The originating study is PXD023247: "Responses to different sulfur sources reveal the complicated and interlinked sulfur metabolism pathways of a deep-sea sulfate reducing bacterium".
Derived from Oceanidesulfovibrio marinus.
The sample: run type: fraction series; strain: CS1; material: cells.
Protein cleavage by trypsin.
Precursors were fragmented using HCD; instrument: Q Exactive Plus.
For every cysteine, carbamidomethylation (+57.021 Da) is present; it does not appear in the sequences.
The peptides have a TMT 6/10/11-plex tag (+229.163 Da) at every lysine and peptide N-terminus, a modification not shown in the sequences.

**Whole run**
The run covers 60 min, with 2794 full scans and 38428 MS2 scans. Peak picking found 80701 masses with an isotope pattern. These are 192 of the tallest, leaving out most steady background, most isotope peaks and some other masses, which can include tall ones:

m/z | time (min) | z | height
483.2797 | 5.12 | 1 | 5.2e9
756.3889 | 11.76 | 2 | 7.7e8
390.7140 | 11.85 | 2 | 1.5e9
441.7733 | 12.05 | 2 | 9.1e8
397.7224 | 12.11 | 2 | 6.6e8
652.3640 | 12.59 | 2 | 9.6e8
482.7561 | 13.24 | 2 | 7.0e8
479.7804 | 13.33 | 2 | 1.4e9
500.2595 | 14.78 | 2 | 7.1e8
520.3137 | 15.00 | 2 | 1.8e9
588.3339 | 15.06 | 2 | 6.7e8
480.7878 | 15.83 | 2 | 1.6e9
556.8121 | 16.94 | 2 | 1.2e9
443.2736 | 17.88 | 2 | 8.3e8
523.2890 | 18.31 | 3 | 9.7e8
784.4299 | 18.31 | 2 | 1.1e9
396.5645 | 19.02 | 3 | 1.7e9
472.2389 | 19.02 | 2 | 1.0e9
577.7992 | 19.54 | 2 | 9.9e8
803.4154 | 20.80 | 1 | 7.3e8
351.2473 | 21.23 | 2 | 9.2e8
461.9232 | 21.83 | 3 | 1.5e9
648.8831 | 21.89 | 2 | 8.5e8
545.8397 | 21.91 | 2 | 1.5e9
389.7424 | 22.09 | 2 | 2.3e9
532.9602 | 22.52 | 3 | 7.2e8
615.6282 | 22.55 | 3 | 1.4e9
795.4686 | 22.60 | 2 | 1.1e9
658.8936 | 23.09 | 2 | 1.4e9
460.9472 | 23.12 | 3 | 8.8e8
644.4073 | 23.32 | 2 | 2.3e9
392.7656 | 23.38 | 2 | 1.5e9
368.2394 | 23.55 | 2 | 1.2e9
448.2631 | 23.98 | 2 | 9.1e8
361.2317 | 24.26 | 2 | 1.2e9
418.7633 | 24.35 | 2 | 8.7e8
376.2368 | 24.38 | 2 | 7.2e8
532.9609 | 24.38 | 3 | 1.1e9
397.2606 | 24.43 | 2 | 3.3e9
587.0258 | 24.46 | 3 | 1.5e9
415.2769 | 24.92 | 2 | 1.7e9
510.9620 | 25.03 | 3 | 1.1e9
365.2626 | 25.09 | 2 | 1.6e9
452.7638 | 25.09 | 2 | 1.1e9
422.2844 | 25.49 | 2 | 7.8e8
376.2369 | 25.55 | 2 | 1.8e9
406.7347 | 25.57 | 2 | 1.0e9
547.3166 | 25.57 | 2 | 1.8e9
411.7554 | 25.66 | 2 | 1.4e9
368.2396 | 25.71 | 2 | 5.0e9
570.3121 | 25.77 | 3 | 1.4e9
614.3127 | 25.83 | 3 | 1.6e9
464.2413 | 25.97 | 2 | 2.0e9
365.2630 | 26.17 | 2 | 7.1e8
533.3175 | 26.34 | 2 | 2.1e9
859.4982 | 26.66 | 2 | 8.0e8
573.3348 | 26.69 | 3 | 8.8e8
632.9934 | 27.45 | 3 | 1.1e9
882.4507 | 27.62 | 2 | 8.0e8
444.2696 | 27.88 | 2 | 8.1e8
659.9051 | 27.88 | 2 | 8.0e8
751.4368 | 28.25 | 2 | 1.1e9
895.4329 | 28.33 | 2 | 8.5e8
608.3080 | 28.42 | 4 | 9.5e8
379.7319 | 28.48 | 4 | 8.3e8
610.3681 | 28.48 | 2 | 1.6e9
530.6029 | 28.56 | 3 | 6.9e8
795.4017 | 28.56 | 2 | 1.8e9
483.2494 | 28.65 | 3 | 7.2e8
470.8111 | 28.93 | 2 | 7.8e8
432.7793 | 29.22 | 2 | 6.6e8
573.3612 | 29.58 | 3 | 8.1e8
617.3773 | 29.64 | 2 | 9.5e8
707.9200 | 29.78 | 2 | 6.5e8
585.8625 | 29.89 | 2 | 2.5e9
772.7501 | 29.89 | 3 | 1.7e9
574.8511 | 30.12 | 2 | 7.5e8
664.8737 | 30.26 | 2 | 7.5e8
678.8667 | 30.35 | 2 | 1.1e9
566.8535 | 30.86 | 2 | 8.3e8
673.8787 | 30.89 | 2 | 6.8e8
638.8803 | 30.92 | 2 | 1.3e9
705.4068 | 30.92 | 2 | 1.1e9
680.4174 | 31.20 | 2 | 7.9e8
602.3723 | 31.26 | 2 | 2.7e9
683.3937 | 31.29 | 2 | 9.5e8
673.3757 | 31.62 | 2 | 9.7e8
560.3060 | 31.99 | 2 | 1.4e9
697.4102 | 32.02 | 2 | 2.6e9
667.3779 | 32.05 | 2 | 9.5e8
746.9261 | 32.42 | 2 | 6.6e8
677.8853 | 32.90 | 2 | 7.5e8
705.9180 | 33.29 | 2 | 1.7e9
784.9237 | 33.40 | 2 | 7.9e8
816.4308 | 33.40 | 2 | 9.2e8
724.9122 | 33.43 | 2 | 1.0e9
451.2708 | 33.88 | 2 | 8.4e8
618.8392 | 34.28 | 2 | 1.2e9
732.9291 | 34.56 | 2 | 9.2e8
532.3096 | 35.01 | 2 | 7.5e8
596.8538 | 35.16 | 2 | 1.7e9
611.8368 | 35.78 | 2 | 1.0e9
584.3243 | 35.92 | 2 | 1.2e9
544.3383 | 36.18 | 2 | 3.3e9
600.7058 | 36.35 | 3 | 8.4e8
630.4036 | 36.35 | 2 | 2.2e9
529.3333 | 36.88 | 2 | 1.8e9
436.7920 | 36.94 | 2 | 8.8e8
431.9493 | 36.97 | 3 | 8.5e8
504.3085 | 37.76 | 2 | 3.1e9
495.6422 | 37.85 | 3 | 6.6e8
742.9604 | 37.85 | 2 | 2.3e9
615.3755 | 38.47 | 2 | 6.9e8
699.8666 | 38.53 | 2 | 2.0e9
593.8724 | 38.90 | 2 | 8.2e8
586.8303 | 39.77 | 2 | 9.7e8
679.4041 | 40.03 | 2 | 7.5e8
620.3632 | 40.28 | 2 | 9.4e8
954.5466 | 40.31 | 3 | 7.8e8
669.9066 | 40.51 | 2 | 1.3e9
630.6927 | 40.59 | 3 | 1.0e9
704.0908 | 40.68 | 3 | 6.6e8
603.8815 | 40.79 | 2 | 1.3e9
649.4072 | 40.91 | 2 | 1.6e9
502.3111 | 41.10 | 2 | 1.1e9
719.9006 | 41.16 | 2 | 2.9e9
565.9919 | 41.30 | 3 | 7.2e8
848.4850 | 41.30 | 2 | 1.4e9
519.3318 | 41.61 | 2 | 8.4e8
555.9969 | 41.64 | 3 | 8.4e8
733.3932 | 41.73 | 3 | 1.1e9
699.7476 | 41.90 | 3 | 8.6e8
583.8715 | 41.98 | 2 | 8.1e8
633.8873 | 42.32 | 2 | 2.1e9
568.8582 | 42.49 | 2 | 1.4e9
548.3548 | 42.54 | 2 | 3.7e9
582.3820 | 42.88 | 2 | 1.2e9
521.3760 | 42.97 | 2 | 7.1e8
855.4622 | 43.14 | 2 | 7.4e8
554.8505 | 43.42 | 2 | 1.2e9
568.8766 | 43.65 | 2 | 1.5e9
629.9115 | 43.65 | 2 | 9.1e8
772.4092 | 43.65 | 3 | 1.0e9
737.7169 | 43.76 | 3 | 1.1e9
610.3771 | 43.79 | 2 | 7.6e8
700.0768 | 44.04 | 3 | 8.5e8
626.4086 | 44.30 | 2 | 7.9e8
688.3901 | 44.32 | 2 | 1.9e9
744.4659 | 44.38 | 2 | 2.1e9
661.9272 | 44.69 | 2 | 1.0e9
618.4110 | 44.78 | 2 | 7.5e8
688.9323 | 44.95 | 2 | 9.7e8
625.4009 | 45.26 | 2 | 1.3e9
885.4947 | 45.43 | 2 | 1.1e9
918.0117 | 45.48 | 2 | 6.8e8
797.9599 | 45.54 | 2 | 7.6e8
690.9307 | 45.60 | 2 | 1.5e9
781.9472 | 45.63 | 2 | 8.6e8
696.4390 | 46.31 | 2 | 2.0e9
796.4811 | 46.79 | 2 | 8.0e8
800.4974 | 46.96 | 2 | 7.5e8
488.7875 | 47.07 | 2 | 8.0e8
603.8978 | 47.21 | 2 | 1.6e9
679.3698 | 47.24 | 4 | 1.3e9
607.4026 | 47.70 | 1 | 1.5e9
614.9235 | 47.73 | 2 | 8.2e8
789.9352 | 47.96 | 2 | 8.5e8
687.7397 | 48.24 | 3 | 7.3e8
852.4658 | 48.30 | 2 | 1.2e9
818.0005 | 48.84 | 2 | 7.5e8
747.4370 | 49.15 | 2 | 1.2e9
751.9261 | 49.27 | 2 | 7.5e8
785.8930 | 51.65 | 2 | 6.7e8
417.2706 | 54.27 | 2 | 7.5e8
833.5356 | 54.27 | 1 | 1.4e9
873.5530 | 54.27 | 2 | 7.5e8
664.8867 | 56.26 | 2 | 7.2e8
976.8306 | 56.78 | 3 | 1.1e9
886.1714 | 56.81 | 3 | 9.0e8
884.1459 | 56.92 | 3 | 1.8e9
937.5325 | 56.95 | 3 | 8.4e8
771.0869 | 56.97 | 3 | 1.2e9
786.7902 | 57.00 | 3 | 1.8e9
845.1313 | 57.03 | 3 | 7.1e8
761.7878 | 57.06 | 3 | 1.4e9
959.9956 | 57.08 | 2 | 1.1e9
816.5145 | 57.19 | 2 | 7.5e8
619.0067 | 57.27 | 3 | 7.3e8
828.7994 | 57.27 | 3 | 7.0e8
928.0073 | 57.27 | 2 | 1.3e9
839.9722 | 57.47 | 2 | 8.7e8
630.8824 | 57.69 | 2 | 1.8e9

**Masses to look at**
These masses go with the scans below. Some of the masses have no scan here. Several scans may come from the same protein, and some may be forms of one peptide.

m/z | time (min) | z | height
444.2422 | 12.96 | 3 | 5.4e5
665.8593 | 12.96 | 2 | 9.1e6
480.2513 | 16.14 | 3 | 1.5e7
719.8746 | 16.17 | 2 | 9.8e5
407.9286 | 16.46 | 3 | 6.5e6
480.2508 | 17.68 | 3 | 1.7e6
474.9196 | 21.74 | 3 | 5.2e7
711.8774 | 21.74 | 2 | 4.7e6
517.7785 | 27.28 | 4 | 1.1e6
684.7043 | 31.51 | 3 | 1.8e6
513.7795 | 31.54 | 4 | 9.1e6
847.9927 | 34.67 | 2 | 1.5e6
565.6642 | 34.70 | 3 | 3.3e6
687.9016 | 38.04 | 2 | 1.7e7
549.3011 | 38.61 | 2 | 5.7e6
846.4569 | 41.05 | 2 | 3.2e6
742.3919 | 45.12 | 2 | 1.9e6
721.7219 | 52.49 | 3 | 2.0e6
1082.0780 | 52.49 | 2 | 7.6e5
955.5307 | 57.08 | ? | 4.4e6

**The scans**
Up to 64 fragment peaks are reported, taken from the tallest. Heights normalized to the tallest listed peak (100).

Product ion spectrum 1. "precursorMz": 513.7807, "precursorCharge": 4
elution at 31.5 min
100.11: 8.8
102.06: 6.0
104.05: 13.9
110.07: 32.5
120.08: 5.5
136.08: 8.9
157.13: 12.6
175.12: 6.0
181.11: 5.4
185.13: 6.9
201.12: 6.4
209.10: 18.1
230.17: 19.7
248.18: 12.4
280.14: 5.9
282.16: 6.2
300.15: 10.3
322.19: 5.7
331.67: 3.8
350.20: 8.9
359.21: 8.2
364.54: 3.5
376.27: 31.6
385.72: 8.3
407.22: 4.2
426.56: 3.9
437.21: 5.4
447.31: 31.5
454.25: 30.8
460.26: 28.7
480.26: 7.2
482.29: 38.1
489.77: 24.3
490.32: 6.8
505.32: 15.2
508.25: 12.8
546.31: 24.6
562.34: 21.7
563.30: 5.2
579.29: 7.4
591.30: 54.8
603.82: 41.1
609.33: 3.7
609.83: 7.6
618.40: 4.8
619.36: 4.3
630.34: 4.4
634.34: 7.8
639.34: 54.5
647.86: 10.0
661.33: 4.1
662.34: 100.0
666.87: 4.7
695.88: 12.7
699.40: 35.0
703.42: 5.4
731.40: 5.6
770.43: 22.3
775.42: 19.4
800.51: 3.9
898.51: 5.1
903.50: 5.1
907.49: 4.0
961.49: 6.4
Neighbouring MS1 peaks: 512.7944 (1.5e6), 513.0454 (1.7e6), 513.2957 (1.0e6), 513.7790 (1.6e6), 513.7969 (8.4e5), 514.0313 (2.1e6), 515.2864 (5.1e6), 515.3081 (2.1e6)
Candidates: {"ETMALADLAHAHDAK": "very strong"}
Assignments: E immonium at 102.06, M immonium at 104.05, H immonium at 110.07, AL-28 internal at 157.13, AH-28 internal at 181.11, AL internal at 185.13, AH internal at 209.10, whole tag at 230.17, AHA internal at 280.14, LAD internal at 300.15, LAH internal at 322.19, y4^2+ at 350.20, b1 at 359.21, y8^3+ at 364.54, y1 at 376.27, y5^2+ at 385.72, y10^3+ at 426.56, DLAH internal at 437.21, y2 at 447.31, y6^2+ at 454.25, b2 at 460.26, y7^2+ at 489.77, y8^2+ at 546.31, y3 at 562.34, b3 at 591.30, y9^2+ at 603.82, y10-18^2+ at 630.34, a4 at 634.34, y10^2+ at 639.34, b4 at 662.34, y11^2+ at 695.88, y4 at 699.40, y12^2+ at 731.40, y5 at 770.43, b5 at 775.42, y6 at 907.49, b7 at 961.49

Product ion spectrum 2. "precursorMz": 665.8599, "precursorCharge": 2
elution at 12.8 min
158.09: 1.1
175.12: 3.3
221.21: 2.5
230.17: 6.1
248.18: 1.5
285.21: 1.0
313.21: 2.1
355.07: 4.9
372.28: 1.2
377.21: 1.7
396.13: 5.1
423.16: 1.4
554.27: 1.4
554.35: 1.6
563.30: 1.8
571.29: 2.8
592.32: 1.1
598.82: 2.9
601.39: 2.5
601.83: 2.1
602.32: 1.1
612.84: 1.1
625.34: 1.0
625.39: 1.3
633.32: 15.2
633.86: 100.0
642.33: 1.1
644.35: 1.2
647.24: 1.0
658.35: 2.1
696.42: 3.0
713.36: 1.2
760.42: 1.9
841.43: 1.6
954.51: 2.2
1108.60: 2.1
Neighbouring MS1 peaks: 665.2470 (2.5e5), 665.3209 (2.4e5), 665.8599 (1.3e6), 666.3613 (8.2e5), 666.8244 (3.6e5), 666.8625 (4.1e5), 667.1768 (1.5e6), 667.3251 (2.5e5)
Candidates: {"M(+15.99)LQAAPQGGGR": "strong"}
Assignments: y1-17 at 158.09, y1 at 175.12, whole tag at 230.17, b1 at 377.21, y6-17 at 554.27, b3-64 at 554.35, y6 at 571.29, b4-64 at 625.39, p-64^2+ at 633.86, y7 at 642.33, b5-64 at 696.42, y8 at 713.36, b5 at 760.42, y9 at 841.43, y10 at 954.51

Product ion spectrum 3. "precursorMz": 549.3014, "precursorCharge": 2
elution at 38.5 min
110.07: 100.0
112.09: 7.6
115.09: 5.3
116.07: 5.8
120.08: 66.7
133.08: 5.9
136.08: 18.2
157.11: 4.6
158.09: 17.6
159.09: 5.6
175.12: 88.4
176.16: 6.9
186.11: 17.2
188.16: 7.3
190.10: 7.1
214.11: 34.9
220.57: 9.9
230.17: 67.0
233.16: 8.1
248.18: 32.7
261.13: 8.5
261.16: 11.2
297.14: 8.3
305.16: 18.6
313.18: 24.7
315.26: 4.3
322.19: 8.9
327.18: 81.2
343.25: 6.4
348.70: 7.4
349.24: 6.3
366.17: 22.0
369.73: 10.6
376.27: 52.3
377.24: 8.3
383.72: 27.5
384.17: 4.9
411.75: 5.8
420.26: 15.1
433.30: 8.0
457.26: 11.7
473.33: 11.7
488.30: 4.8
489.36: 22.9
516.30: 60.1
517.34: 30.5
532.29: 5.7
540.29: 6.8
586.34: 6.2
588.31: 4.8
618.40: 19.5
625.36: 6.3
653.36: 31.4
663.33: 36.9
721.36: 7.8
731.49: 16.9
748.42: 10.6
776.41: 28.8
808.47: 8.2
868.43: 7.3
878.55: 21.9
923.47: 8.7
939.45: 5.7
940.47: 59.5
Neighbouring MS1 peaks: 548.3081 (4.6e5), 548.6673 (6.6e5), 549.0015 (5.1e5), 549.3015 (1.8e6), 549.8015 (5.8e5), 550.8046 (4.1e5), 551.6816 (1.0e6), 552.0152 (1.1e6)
Candidates: unknown
Part of the spectrum fits: TGQHIFLELK, charge 3, m/z 548.67; its peaks: y1 at 376.27, y2 at 489.36, b3 at 516.30, y3 at 618.40, b4 at 653.36, y4 at 731.49, y5 at 878.55

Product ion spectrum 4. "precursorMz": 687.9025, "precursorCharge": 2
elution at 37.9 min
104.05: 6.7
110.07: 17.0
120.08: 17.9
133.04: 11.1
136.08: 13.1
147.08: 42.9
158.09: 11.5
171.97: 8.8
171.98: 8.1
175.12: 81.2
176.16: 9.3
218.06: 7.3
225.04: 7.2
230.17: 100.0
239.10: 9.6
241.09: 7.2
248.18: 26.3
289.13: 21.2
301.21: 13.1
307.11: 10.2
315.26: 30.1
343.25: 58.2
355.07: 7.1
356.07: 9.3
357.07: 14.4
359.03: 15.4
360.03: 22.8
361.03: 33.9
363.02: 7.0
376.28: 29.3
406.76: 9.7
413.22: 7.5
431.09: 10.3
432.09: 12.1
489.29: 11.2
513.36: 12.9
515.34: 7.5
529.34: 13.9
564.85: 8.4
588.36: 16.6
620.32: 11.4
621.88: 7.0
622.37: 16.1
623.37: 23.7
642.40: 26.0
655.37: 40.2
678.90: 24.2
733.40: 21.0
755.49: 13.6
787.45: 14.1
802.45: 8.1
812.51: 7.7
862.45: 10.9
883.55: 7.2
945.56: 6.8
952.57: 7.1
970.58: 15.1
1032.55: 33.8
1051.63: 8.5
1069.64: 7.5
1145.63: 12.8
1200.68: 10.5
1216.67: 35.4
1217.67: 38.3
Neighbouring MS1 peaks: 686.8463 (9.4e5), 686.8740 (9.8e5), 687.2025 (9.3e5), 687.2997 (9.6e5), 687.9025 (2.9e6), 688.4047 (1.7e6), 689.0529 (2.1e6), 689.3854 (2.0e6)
Candidates: {"ATSVPLFPASR": "moderate"}
Assignments: F immonium at 120.08, y1-17 at 158.09, y1 at 175.12, whole tag at 230.17, b1 at 301.21, y4-17 at 413.22, b3 at 489.29, b4 at 588.36, p-18^2+ at 678.90, y7 at 787.45, b7 at 945.56, b10 at 1200.68

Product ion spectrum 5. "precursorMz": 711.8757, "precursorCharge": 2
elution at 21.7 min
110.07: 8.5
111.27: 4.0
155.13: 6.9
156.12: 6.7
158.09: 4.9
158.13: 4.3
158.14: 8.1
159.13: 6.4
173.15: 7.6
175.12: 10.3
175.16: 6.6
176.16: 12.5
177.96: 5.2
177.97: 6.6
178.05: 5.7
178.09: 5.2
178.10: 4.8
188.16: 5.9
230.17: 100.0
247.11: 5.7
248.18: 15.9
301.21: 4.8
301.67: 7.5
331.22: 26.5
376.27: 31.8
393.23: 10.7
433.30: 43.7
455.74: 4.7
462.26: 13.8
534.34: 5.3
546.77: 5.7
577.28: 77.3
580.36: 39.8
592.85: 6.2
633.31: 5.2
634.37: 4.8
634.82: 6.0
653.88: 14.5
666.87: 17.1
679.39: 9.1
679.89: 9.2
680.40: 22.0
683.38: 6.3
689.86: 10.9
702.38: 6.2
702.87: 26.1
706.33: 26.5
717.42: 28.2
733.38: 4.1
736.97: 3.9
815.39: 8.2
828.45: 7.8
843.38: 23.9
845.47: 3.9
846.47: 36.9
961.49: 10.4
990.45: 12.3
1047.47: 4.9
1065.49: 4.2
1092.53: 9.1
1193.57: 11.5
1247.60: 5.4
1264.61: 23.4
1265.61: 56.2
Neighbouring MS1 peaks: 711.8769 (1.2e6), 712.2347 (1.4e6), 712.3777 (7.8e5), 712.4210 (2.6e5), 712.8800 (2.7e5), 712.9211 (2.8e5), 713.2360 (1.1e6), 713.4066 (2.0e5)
Candidates: {"TMDEHFGK": "very strong"}
Assignments: H immonium at 110.07, whole tag at 230.17, b1 at 331.22, y1 at 376.27, y2 at 433.30, b2 at 462.26, y7^2+ at 546.77, b3 at 577.28, y3 at 580.36, p-18^2+ at 702.87, b4 at 706.33, y4 at 717.42, a5 at 815.39, y5-18 at 828.45, b5 at 843.38, y5 at 846.47, y6 at 961.49, b6 at 990.45, b7 at 1047.47, y7 at 1092.53

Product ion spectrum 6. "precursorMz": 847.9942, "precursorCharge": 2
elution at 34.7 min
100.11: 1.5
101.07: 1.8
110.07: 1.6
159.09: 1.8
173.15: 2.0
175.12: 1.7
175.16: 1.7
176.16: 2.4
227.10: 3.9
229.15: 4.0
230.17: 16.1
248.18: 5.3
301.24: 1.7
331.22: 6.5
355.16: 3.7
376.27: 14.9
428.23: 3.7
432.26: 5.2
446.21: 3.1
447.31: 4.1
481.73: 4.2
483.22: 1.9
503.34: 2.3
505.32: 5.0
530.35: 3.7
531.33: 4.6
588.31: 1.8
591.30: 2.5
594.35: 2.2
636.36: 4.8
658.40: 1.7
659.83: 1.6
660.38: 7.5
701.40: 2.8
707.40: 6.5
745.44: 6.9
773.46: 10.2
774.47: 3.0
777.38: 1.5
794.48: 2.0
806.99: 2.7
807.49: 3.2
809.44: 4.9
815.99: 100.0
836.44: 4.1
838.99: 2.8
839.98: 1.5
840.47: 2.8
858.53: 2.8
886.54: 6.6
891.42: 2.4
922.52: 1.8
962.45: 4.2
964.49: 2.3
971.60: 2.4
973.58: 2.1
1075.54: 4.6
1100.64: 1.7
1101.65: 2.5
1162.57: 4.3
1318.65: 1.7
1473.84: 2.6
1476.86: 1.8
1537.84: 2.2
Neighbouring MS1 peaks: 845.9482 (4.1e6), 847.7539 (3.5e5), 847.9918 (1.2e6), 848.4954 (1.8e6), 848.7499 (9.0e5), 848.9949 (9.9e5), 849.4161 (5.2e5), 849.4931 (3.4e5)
Candidates: {"TTVELISQM(+15.99)AK": "very strong"}
Assignments: Q immonium at 101.07, whole tag at 230.17, b1 at 331.22, y1 at 376.27, b2 at 432.26, y2 at 447.31, a3 at 503.34, y3-64 at 530.35, b3 at 531.33, y3 at 594.35, y4-64 at 658.40, b4 at 660.38, y5-64 at 745.44, b5 at 773.46, y5 at 809.44, p-64^2+ at 815.99, p-18^2+ at 838.99, y6-64 at 858.53, b6 at 886.54, y6 at 922.52, y7-64 at 971.60, b7 at 973.58, y8-64 at 1100.64

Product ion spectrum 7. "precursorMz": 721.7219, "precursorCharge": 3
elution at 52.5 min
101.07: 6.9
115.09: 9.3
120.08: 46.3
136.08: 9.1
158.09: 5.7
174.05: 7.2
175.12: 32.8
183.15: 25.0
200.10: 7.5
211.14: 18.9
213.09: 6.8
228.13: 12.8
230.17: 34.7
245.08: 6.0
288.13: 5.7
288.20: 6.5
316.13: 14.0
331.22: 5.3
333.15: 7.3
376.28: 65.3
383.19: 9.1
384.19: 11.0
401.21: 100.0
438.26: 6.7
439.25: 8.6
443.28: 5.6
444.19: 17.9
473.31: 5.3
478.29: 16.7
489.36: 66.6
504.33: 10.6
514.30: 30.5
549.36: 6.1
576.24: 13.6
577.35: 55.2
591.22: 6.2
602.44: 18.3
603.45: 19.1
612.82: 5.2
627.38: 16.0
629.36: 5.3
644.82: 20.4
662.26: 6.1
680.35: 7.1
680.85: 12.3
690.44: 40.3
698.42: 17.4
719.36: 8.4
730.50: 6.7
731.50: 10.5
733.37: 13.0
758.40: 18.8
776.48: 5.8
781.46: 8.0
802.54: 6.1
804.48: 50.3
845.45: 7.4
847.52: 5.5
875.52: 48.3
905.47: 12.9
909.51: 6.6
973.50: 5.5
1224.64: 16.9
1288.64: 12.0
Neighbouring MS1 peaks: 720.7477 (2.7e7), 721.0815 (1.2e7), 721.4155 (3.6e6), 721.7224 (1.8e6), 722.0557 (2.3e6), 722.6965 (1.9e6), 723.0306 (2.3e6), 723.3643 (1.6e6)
Candidates: {"TFVLNAPW(+31.99)QM(+15.99)ALLPER": "strong"}
Assignments: Q immonium at 101.07, F immonium at 120.08, y1-17 at 158.09, y1 at 175.12, LP-28 internal at 183.15, LP internal at 211.14, LN internal at 228.13, whole tag at 230.17, PW(+31.99)-28 internal at 288.13, PW(+31.99) internal at 316.13, b1 at 331.22, y3-17 at 384.19, y3 at 401.21, PW(+31.99)Q internal at 444.19, b2 at 478.29, y4 at 514.30, a3 at 549.36, b3 at 577.35, PW(+31.99)QM(+15.99) internal at 591.22, y10-64^2+ at 612.82, y5 at 627.38, y10^2+ at 644.82, PW(+31.99)QM(+15.99)A internal at 662.26, y11^2+ at 680.35, b4 at 690.44, y6 at 698.42, a5 at 776.48, y7-64 at 781.46, b5 at 804.48, y7 at 845.45, a6 at 847.52, b6 at 875.52, y8-64 at 909.51, y8 at 973.50, y10-64 at 1224.64, y10 at 1288.64

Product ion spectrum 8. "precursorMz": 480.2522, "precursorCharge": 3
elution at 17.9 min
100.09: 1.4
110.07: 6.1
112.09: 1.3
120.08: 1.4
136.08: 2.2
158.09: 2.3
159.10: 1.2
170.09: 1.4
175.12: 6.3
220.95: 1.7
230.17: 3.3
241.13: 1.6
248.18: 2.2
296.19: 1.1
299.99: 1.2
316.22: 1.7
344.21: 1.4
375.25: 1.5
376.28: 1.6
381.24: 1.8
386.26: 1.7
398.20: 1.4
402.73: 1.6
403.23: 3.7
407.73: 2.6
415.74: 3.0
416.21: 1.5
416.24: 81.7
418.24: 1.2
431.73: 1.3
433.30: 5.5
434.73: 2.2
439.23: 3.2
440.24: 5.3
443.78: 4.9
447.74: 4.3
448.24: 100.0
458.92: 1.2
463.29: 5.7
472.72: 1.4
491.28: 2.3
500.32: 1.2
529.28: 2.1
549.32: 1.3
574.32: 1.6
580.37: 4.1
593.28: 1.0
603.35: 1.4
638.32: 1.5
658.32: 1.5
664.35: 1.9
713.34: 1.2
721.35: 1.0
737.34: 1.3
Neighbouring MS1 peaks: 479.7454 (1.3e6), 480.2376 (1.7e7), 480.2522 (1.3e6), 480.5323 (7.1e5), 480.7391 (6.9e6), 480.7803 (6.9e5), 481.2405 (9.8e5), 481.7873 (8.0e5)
Relative to scan 5, the neutral mass is about 16.00 Da heavier. Recurring here: that scan's y1, y2 and y3. Moved by the same mass: scan 5's b3 to 593.28.
Candidates: {"TM(+15.99)DEHFGK": "strong"}
Assignments: H immonium at 110.07, F immonium at 120.08, whole tag at 230.17, y1 at 376.28, y2 at 433.30, p-64^3+ at 458.92, b3-64 at 529.28, y3 at 580.37, b3 at 593.28, b4-64 at 658.32

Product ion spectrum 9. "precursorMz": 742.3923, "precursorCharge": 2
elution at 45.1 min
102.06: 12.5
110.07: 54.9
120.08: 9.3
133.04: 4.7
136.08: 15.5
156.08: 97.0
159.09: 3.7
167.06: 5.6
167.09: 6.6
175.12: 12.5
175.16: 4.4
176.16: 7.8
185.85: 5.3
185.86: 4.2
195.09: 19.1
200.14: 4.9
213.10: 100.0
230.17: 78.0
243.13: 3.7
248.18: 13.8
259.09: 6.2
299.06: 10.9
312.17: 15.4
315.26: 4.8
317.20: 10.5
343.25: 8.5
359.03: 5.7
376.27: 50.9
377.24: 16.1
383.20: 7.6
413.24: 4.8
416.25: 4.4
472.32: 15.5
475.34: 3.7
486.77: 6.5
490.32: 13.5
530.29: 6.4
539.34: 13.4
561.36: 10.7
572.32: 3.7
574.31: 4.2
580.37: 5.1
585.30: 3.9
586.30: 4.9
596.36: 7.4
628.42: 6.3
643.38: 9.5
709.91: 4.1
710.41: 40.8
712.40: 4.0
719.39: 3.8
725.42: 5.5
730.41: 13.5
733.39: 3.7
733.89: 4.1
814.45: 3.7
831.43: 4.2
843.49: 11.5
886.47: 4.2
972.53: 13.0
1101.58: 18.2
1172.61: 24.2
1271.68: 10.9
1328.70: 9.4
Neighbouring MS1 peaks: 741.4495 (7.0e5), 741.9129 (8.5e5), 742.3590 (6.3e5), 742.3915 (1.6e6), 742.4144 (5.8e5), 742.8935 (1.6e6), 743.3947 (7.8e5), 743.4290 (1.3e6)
Candidates: {"WNLSLEEAVGH": "very strong"}
Assignments: E immonium at 102.06, H immonium at 110.07, y1 at 156.08, W immonium at 159.09, y2-18 at 195.09, y2 at 213.10, whole tag at 230.17, LE internal at 243.13, EE internal at 259.09, y3 at 312.17, y4 at 383.20, b1 at 416.25, b2 at 530.29, b3 at 643.38, b4-18 at 712.40, b4 at 730.41, p-18^2+ at 733.39, p-18^2+ isotope at 733.89, b5 at 843.49, b6 at 972.53, b7 at 1101.58, b8 at 1172.61, b9 at 1271.68, b10 at 1328.70

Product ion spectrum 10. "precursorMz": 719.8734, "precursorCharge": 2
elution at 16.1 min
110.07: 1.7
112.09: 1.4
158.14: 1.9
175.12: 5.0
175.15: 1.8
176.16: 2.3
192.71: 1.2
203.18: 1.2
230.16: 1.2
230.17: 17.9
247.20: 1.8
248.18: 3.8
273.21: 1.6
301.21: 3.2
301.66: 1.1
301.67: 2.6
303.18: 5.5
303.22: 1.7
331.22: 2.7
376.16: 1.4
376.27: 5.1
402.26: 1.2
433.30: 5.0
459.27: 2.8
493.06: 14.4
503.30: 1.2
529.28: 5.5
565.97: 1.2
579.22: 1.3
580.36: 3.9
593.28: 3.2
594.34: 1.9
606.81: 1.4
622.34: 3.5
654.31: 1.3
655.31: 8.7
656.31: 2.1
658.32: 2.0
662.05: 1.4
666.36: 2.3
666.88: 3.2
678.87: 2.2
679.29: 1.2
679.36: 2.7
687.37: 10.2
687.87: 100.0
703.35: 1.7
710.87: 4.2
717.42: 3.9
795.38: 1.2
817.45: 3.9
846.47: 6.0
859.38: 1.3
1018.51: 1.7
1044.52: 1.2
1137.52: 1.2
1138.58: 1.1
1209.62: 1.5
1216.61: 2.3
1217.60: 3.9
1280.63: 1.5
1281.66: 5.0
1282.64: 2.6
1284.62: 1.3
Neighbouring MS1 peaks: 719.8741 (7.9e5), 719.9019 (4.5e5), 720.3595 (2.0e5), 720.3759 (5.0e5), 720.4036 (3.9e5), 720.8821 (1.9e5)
Same neutral mass as scan 8, in a different charge state, but 2 min earlier. Recurring here: that scan's b3, y1, y2 and y3.
Candidates: {"TM(+15.99)DEHFGK": "strong"}
Assignments: H immonium at 110.07, whole tag at 230.17, a1 at 303.22, b1 at 331.22, y1 at 376.27, y2 at 433.30, b3-64 at 529.28, y3 at 580.36, b3 at 593.28, b4-64 at 658.32, p-64^2+ at 687.87, p-18^2+ at 710.87, y4 at 717.42, b5-64 at 795.38, y5 at 846.47, b5 at 859.38

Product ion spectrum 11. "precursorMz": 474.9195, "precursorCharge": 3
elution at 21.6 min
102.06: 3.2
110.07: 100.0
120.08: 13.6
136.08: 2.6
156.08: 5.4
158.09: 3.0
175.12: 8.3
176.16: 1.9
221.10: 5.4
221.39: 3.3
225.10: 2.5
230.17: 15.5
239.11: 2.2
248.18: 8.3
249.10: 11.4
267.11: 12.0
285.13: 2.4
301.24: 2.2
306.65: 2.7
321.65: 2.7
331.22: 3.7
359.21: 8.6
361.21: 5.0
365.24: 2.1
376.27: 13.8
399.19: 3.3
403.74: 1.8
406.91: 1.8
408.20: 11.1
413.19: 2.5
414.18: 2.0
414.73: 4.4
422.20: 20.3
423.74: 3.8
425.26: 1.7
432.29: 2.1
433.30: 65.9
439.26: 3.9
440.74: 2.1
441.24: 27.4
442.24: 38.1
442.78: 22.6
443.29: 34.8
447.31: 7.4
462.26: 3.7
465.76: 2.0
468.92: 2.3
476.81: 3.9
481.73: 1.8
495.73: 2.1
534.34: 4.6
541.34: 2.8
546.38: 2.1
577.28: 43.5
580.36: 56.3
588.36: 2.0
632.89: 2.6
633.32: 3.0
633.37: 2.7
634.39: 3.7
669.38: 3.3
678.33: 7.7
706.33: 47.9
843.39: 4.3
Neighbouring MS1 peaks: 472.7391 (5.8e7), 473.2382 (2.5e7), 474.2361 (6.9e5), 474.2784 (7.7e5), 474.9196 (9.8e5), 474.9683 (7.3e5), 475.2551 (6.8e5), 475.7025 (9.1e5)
The same neutral mass as scan 5, at another charge and at about the same time. Recurring here: that scan's b1, b2, b3, b4, b5, y1, y2 and y3.
Candidates: {"TMDEHFGK": "very strong"}
Assignments: E immonium at 102.06, H immonium at 110.07, F immonium at 120.08, whole tag at 230.17, EH-28 internal at 239.11, EH-18 internal at 249.10, EH internal at 267.11, HF internal at 285.13, b1 at 331.22, y4^2+ at 359.21, y1 at 376.27, b5-18^2+ at 413.19, EHF internal at 414.18, y5-18^2+ at 414.73, b5^2+ at 422.20, y5^2+ at 423.74, y2 at 433.30, b2 at 462.26, p-18^3+ at 468.92, b6^2+ at 495.73, b3 at 577.28, y3 at 580.36, a4 at 678.33, b4 at 706.33, b5 at 843.39

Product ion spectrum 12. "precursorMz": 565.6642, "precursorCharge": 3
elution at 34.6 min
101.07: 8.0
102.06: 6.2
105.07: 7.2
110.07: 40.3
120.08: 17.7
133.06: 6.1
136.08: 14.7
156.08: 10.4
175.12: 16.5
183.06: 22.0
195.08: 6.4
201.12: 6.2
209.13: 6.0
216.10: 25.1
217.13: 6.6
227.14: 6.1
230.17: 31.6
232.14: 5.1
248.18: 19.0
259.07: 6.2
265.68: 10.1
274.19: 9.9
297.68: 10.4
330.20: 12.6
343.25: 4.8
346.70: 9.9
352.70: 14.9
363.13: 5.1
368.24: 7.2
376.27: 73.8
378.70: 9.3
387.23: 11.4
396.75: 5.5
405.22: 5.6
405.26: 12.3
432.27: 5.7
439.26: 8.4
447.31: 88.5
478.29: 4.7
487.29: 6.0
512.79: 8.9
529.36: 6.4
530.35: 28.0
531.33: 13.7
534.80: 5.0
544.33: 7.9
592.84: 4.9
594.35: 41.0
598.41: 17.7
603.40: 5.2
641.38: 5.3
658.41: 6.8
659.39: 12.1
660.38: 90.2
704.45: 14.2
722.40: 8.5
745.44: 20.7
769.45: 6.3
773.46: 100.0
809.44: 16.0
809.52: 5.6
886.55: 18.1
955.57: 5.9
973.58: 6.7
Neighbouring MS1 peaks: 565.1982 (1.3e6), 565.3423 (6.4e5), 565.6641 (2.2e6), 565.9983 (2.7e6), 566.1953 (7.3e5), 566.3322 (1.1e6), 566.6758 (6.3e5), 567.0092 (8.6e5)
The same neutral mass as scan 6, in a different charge state and at about the same time. Recurring here: that scan's b4, b5, b6, b7, y1, y2, y3 and y5.
Candidates: {"TTVELISQM(+15.99)AK": "very strong"}
Assignments: Q immonium at 101.07, E immonium at 102.06, TV internal at 201.12, SQ internal at 216.10, whole tag at 230.17, y3-64^2+ at 265.68, y3^2+ at 297.68, SQM(+15.99) internal at 363.13, y1 at 376.27, y5^2+ at 405.22, b2 at 432.27, y2 at 447.31, y3-64 at 530.35, b3 at 531.33, p-64^3+ at 544.33, y3 at 594.35, y4-64 at 658.41, b4 at 660.38, y4 at 722.40, y5-64 at 745.44, b5 at 773.46, y5 at 809.44, b6 at 886.55, b7-18 at 955.57, b7 at 973.58

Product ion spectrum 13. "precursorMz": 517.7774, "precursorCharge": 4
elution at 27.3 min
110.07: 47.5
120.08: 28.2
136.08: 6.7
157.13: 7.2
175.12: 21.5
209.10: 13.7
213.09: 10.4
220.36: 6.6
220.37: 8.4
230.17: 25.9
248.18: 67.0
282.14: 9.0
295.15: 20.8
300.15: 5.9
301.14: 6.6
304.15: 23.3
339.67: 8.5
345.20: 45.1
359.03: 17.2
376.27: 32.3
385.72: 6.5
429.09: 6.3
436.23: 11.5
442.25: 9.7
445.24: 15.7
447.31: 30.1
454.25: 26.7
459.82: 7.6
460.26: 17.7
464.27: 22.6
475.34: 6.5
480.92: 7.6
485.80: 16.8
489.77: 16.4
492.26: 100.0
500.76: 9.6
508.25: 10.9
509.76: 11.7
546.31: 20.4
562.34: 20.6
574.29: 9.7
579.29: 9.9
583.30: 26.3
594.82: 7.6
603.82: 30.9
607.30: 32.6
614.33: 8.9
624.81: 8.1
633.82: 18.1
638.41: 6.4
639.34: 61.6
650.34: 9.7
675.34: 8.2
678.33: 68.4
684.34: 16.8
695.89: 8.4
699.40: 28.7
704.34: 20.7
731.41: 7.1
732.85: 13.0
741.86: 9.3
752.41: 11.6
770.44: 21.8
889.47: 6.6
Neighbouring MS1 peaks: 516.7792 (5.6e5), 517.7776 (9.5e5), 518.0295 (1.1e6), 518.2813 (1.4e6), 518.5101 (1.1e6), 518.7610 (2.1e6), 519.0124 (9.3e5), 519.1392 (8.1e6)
Against scan 1, this peptide measures about 15.99 Da heavier. Recurring here: scan 1's y5^2+, y6^2+, y7^2+, y8^2+, y9^2+, y10^2+, y11^2+ and y12^2+. Shifted by that mass: that scan's b3 to 607.30, b4 to 678.33.
Candidates: {"ETM(+15.99)ALADLAHAHDAK": "very strong"}
Assignments: H immonium at 110.07, AH internal at 209.10, whole tag at 230.17, LAD internal at 300.15, y1 at 376.27, y5^2+ at 385.72, b2-18 at 442.25, y6-18^2+ at 445.24, y2 at 447.31, y6^2+ at 454.25, b2 at 460.26, y7^2+ at 489.77, y8^2+ at 546.31, y3 at 562.34, y9-18^2+ at 594.82, y9^2+ at 603.82, b3 at 607.30, b4-64 at 614.33, y10^2+ at 639.34, a4 at 650.34, b4 at 678.33, y11^2+ at 695.89, y4 at 699.40, y12^2+ at 731.41, y5 at 770.44, y6-18 at 889.47

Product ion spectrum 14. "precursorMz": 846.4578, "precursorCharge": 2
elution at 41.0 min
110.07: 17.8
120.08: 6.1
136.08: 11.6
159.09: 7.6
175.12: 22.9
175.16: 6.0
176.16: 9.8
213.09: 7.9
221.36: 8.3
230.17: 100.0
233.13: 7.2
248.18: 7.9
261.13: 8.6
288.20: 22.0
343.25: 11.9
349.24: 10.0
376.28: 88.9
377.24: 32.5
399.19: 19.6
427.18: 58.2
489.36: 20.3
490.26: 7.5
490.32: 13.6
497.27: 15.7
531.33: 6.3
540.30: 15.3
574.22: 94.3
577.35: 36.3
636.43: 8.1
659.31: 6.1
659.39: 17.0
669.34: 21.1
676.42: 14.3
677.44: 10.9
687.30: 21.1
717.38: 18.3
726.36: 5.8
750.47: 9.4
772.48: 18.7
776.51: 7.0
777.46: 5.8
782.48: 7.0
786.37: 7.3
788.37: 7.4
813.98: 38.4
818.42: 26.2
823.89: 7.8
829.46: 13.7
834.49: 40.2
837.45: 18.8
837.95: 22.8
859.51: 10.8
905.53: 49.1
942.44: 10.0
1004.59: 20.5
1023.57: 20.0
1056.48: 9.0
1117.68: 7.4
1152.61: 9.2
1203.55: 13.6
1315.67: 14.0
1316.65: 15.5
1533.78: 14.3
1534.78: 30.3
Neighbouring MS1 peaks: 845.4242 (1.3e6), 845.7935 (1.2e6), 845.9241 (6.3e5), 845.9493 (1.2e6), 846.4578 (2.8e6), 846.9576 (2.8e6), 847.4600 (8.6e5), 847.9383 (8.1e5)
Candidates: {"FYEGSENFIK": "very strong"}
Assignments: F immonium at 120.08, Y immonium at 136.08, whole tag at 230.17, a1 at 349.24, y1 at 376.28, b1 at 377.24, y2 at 489.36, b2 at 540.30, y3 at 636.43, b3 at 669.34, b4 at 726.36, y4 at 750.47, p-18^2+ at 837.45, p-17^2+ at 837.95, b6 at 942.44, y7 at 1023.57, b7 at 1056.48, y8 at 1152.61, b8 at 1203.55, y9 at 1315.67

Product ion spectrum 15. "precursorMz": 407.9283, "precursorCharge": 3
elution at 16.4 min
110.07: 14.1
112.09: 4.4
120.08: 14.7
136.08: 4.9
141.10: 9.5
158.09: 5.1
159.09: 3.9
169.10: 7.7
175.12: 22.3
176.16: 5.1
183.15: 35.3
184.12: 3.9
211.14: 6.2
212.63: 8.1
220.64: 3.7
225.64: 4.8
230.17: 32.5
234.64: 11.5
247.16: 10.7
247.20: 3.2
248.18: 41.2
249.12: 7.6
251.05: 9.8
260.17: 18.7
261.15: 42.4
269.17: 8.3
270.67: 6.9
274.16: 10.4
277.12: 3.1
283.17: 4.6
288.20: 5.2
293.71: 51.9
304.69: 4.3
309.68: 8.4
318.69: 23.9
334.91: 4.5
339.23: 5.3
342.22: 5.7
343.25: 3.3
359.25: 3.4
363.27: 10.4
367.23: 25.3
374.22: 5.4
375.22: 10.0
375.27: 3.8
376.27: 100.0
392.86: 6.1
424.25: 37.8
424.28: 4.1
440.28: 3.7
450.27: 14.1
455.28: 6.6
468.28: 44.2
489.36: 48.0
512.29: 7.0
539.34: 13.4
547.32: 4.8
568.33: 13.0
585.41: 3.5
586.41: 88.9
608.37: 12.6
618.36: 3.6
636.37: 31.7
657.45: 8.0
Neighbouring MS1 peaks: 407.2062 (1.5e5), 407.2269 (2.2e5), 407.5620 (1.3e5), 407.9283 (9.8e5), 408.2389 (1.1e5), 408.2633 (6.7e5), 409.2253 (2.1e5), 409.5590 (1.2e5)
Candidates: {"HTPAPIK": "very strong"}
Assignments: H immonium at 110.07, PA-28 internal at 141.10, PA internal at 169.10, PI-28 internal at 183.15, b1^2+ at 184.12, PI internal at 211.14, b2-18^2+ at 225.64, whole tag at 230.17, b2^2+ at 234.64, b3-18^2+ at 274.16, b3^2+ at 283.17, y3^2+ at 293.71, b4-18^2+ at 309.68, b4^2+ at 318.69, a1 at 339.23, y1-17 at 359.25, b1 at 367.23, y1 at 376.27, a2 at 440.28, b2-18 at 450.27, b2 at 468.28, y2 at 489.36, b3-18 at 547.32, y3 at 586.41, a4 at 608.37, b4-18 at 618.36, b4 at 636.37, y4 at 657.45

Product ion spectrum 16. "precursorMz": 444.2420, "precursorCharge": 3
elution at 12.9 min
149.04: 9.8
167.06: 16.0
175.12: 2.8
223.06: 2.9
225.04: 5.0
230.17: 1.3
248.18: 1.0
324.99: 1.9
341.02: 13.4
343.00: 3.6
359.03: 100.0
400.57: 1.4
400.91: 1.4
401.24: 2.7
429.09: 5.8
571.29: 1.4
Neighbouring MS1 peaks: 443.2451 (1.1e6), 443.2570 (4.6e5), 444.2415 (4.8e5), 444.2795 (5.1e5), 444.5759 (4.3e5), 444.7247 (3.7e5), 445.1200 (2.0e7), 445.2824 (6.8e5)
Candidates: {"M(+15.99)LQAAPQGGGR": "weak"}
Assignments: y1 at 175.12, whole tag at 230.17, y6 at 571.29

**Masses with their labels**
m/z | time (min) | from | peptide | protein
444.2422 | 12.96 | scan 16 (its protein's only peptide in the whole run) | M(+15.99)LQAAPQGGGR (uncertain) | TIGR00266 family protein (A0A6P1ZA53), if the peptide is right (rests on one peptide)
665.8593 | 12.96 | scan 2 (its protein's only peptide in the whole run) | M(+15.99)LQAAPQGGGR | TIGR00266 family protein (A0A6P1ZA53) (rests on one peptide)
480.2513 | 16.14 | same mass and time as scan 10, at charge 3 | TM(+15.99)DEHFGK | DUF3536 domain-containing protein (A0A6P1ZH06)
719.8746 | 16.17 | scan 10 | TM(+15.99)DEHFGK | DUF3536 domain-containing protein (A0A6P1ZH06)
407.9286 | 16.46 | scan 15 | HTPAPIK | U32 family peptidase (A0ABX6NJX4)
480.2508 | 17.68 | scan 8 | TM(+15.99)DEHFGK | DUF3536 domain-containing protein (A0A6P1ZH06)
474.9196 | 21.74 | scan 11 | TMDEHFGK | DUF3536 domain-containing protein (A0A6P1ZH06)
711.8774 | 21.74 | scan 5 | TMDEHFGK | DUF3536 domain-containing protein (A0A6P1ZH06)
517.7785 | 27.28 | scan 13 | ETM(+15.99)ALADLAHAHDAK | U32 family peptidase (A0ABX6NJX4)
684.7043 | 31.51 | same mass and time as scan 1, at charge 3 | ETMALADLAHAHDAK | U32 family peptidase (A0ABX6NJX4)
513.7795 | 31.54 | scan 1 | ETMALADLAHAHDAK | U32 family peptidase (A0ABX6NJX4)
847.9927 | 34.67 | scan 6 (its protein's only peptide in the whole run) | TTVELISQM(+15.99)AK | 4-hydroxythreonine-4-phosphate dehydrogenase (A0ABX6NBN6) (rests on one peptide)
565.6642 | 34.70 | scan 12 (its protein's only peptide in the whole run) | TTVELISQM(+15.99)AK | 4-hydroxythreonine-4-phosphate dehydrogenase (A0ABX6NBN6) (rests on one peptide)
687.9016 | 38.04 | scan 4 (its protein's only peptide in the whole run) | ATSVPLFPASR (uncertain) | Amino acid transporter (A0A6P1ZAS2), if the peptide is right (rests on one peptide)
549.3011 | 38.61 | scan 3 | unknown | -
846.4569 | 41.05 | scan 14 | FYEGSENFIK | DUF3536 domain-containing protein (A0A6P1ZH06)
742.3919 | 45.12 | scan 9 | WNLSLEEAVGH | DUF3536 domain-containing protein (A0A6P1ZH06)
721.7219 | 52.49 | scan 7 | TFVLNAPW(+31.99)QM(+15.99)ALLPER | U32 family peptidase (A0ABX6NJX4)
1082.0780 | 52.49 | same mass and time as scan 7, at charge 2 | TFVLNAPW(+31.99)QM(+15.99)ALLPER | U32 family peptidase (A0ABX6NJX4)
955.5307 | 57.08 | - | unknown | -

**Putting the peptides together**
- Scans 1, 7, 13 and 15: 3 peptides of U32 family peptidase (E8L03_19440, A0ABX6NJX4). These scans cover residues 57-71, 561-576 and 657-663 of its 737 residues.
- Scans 5, 8, 9, 10, 11 and 14: 3 peptides of DUF3536 domain-containing protein (DQK91_14060, A0A6P1ZH06). These scans cover residues 596-605, 625-632 and 725-735 of its 825 residues.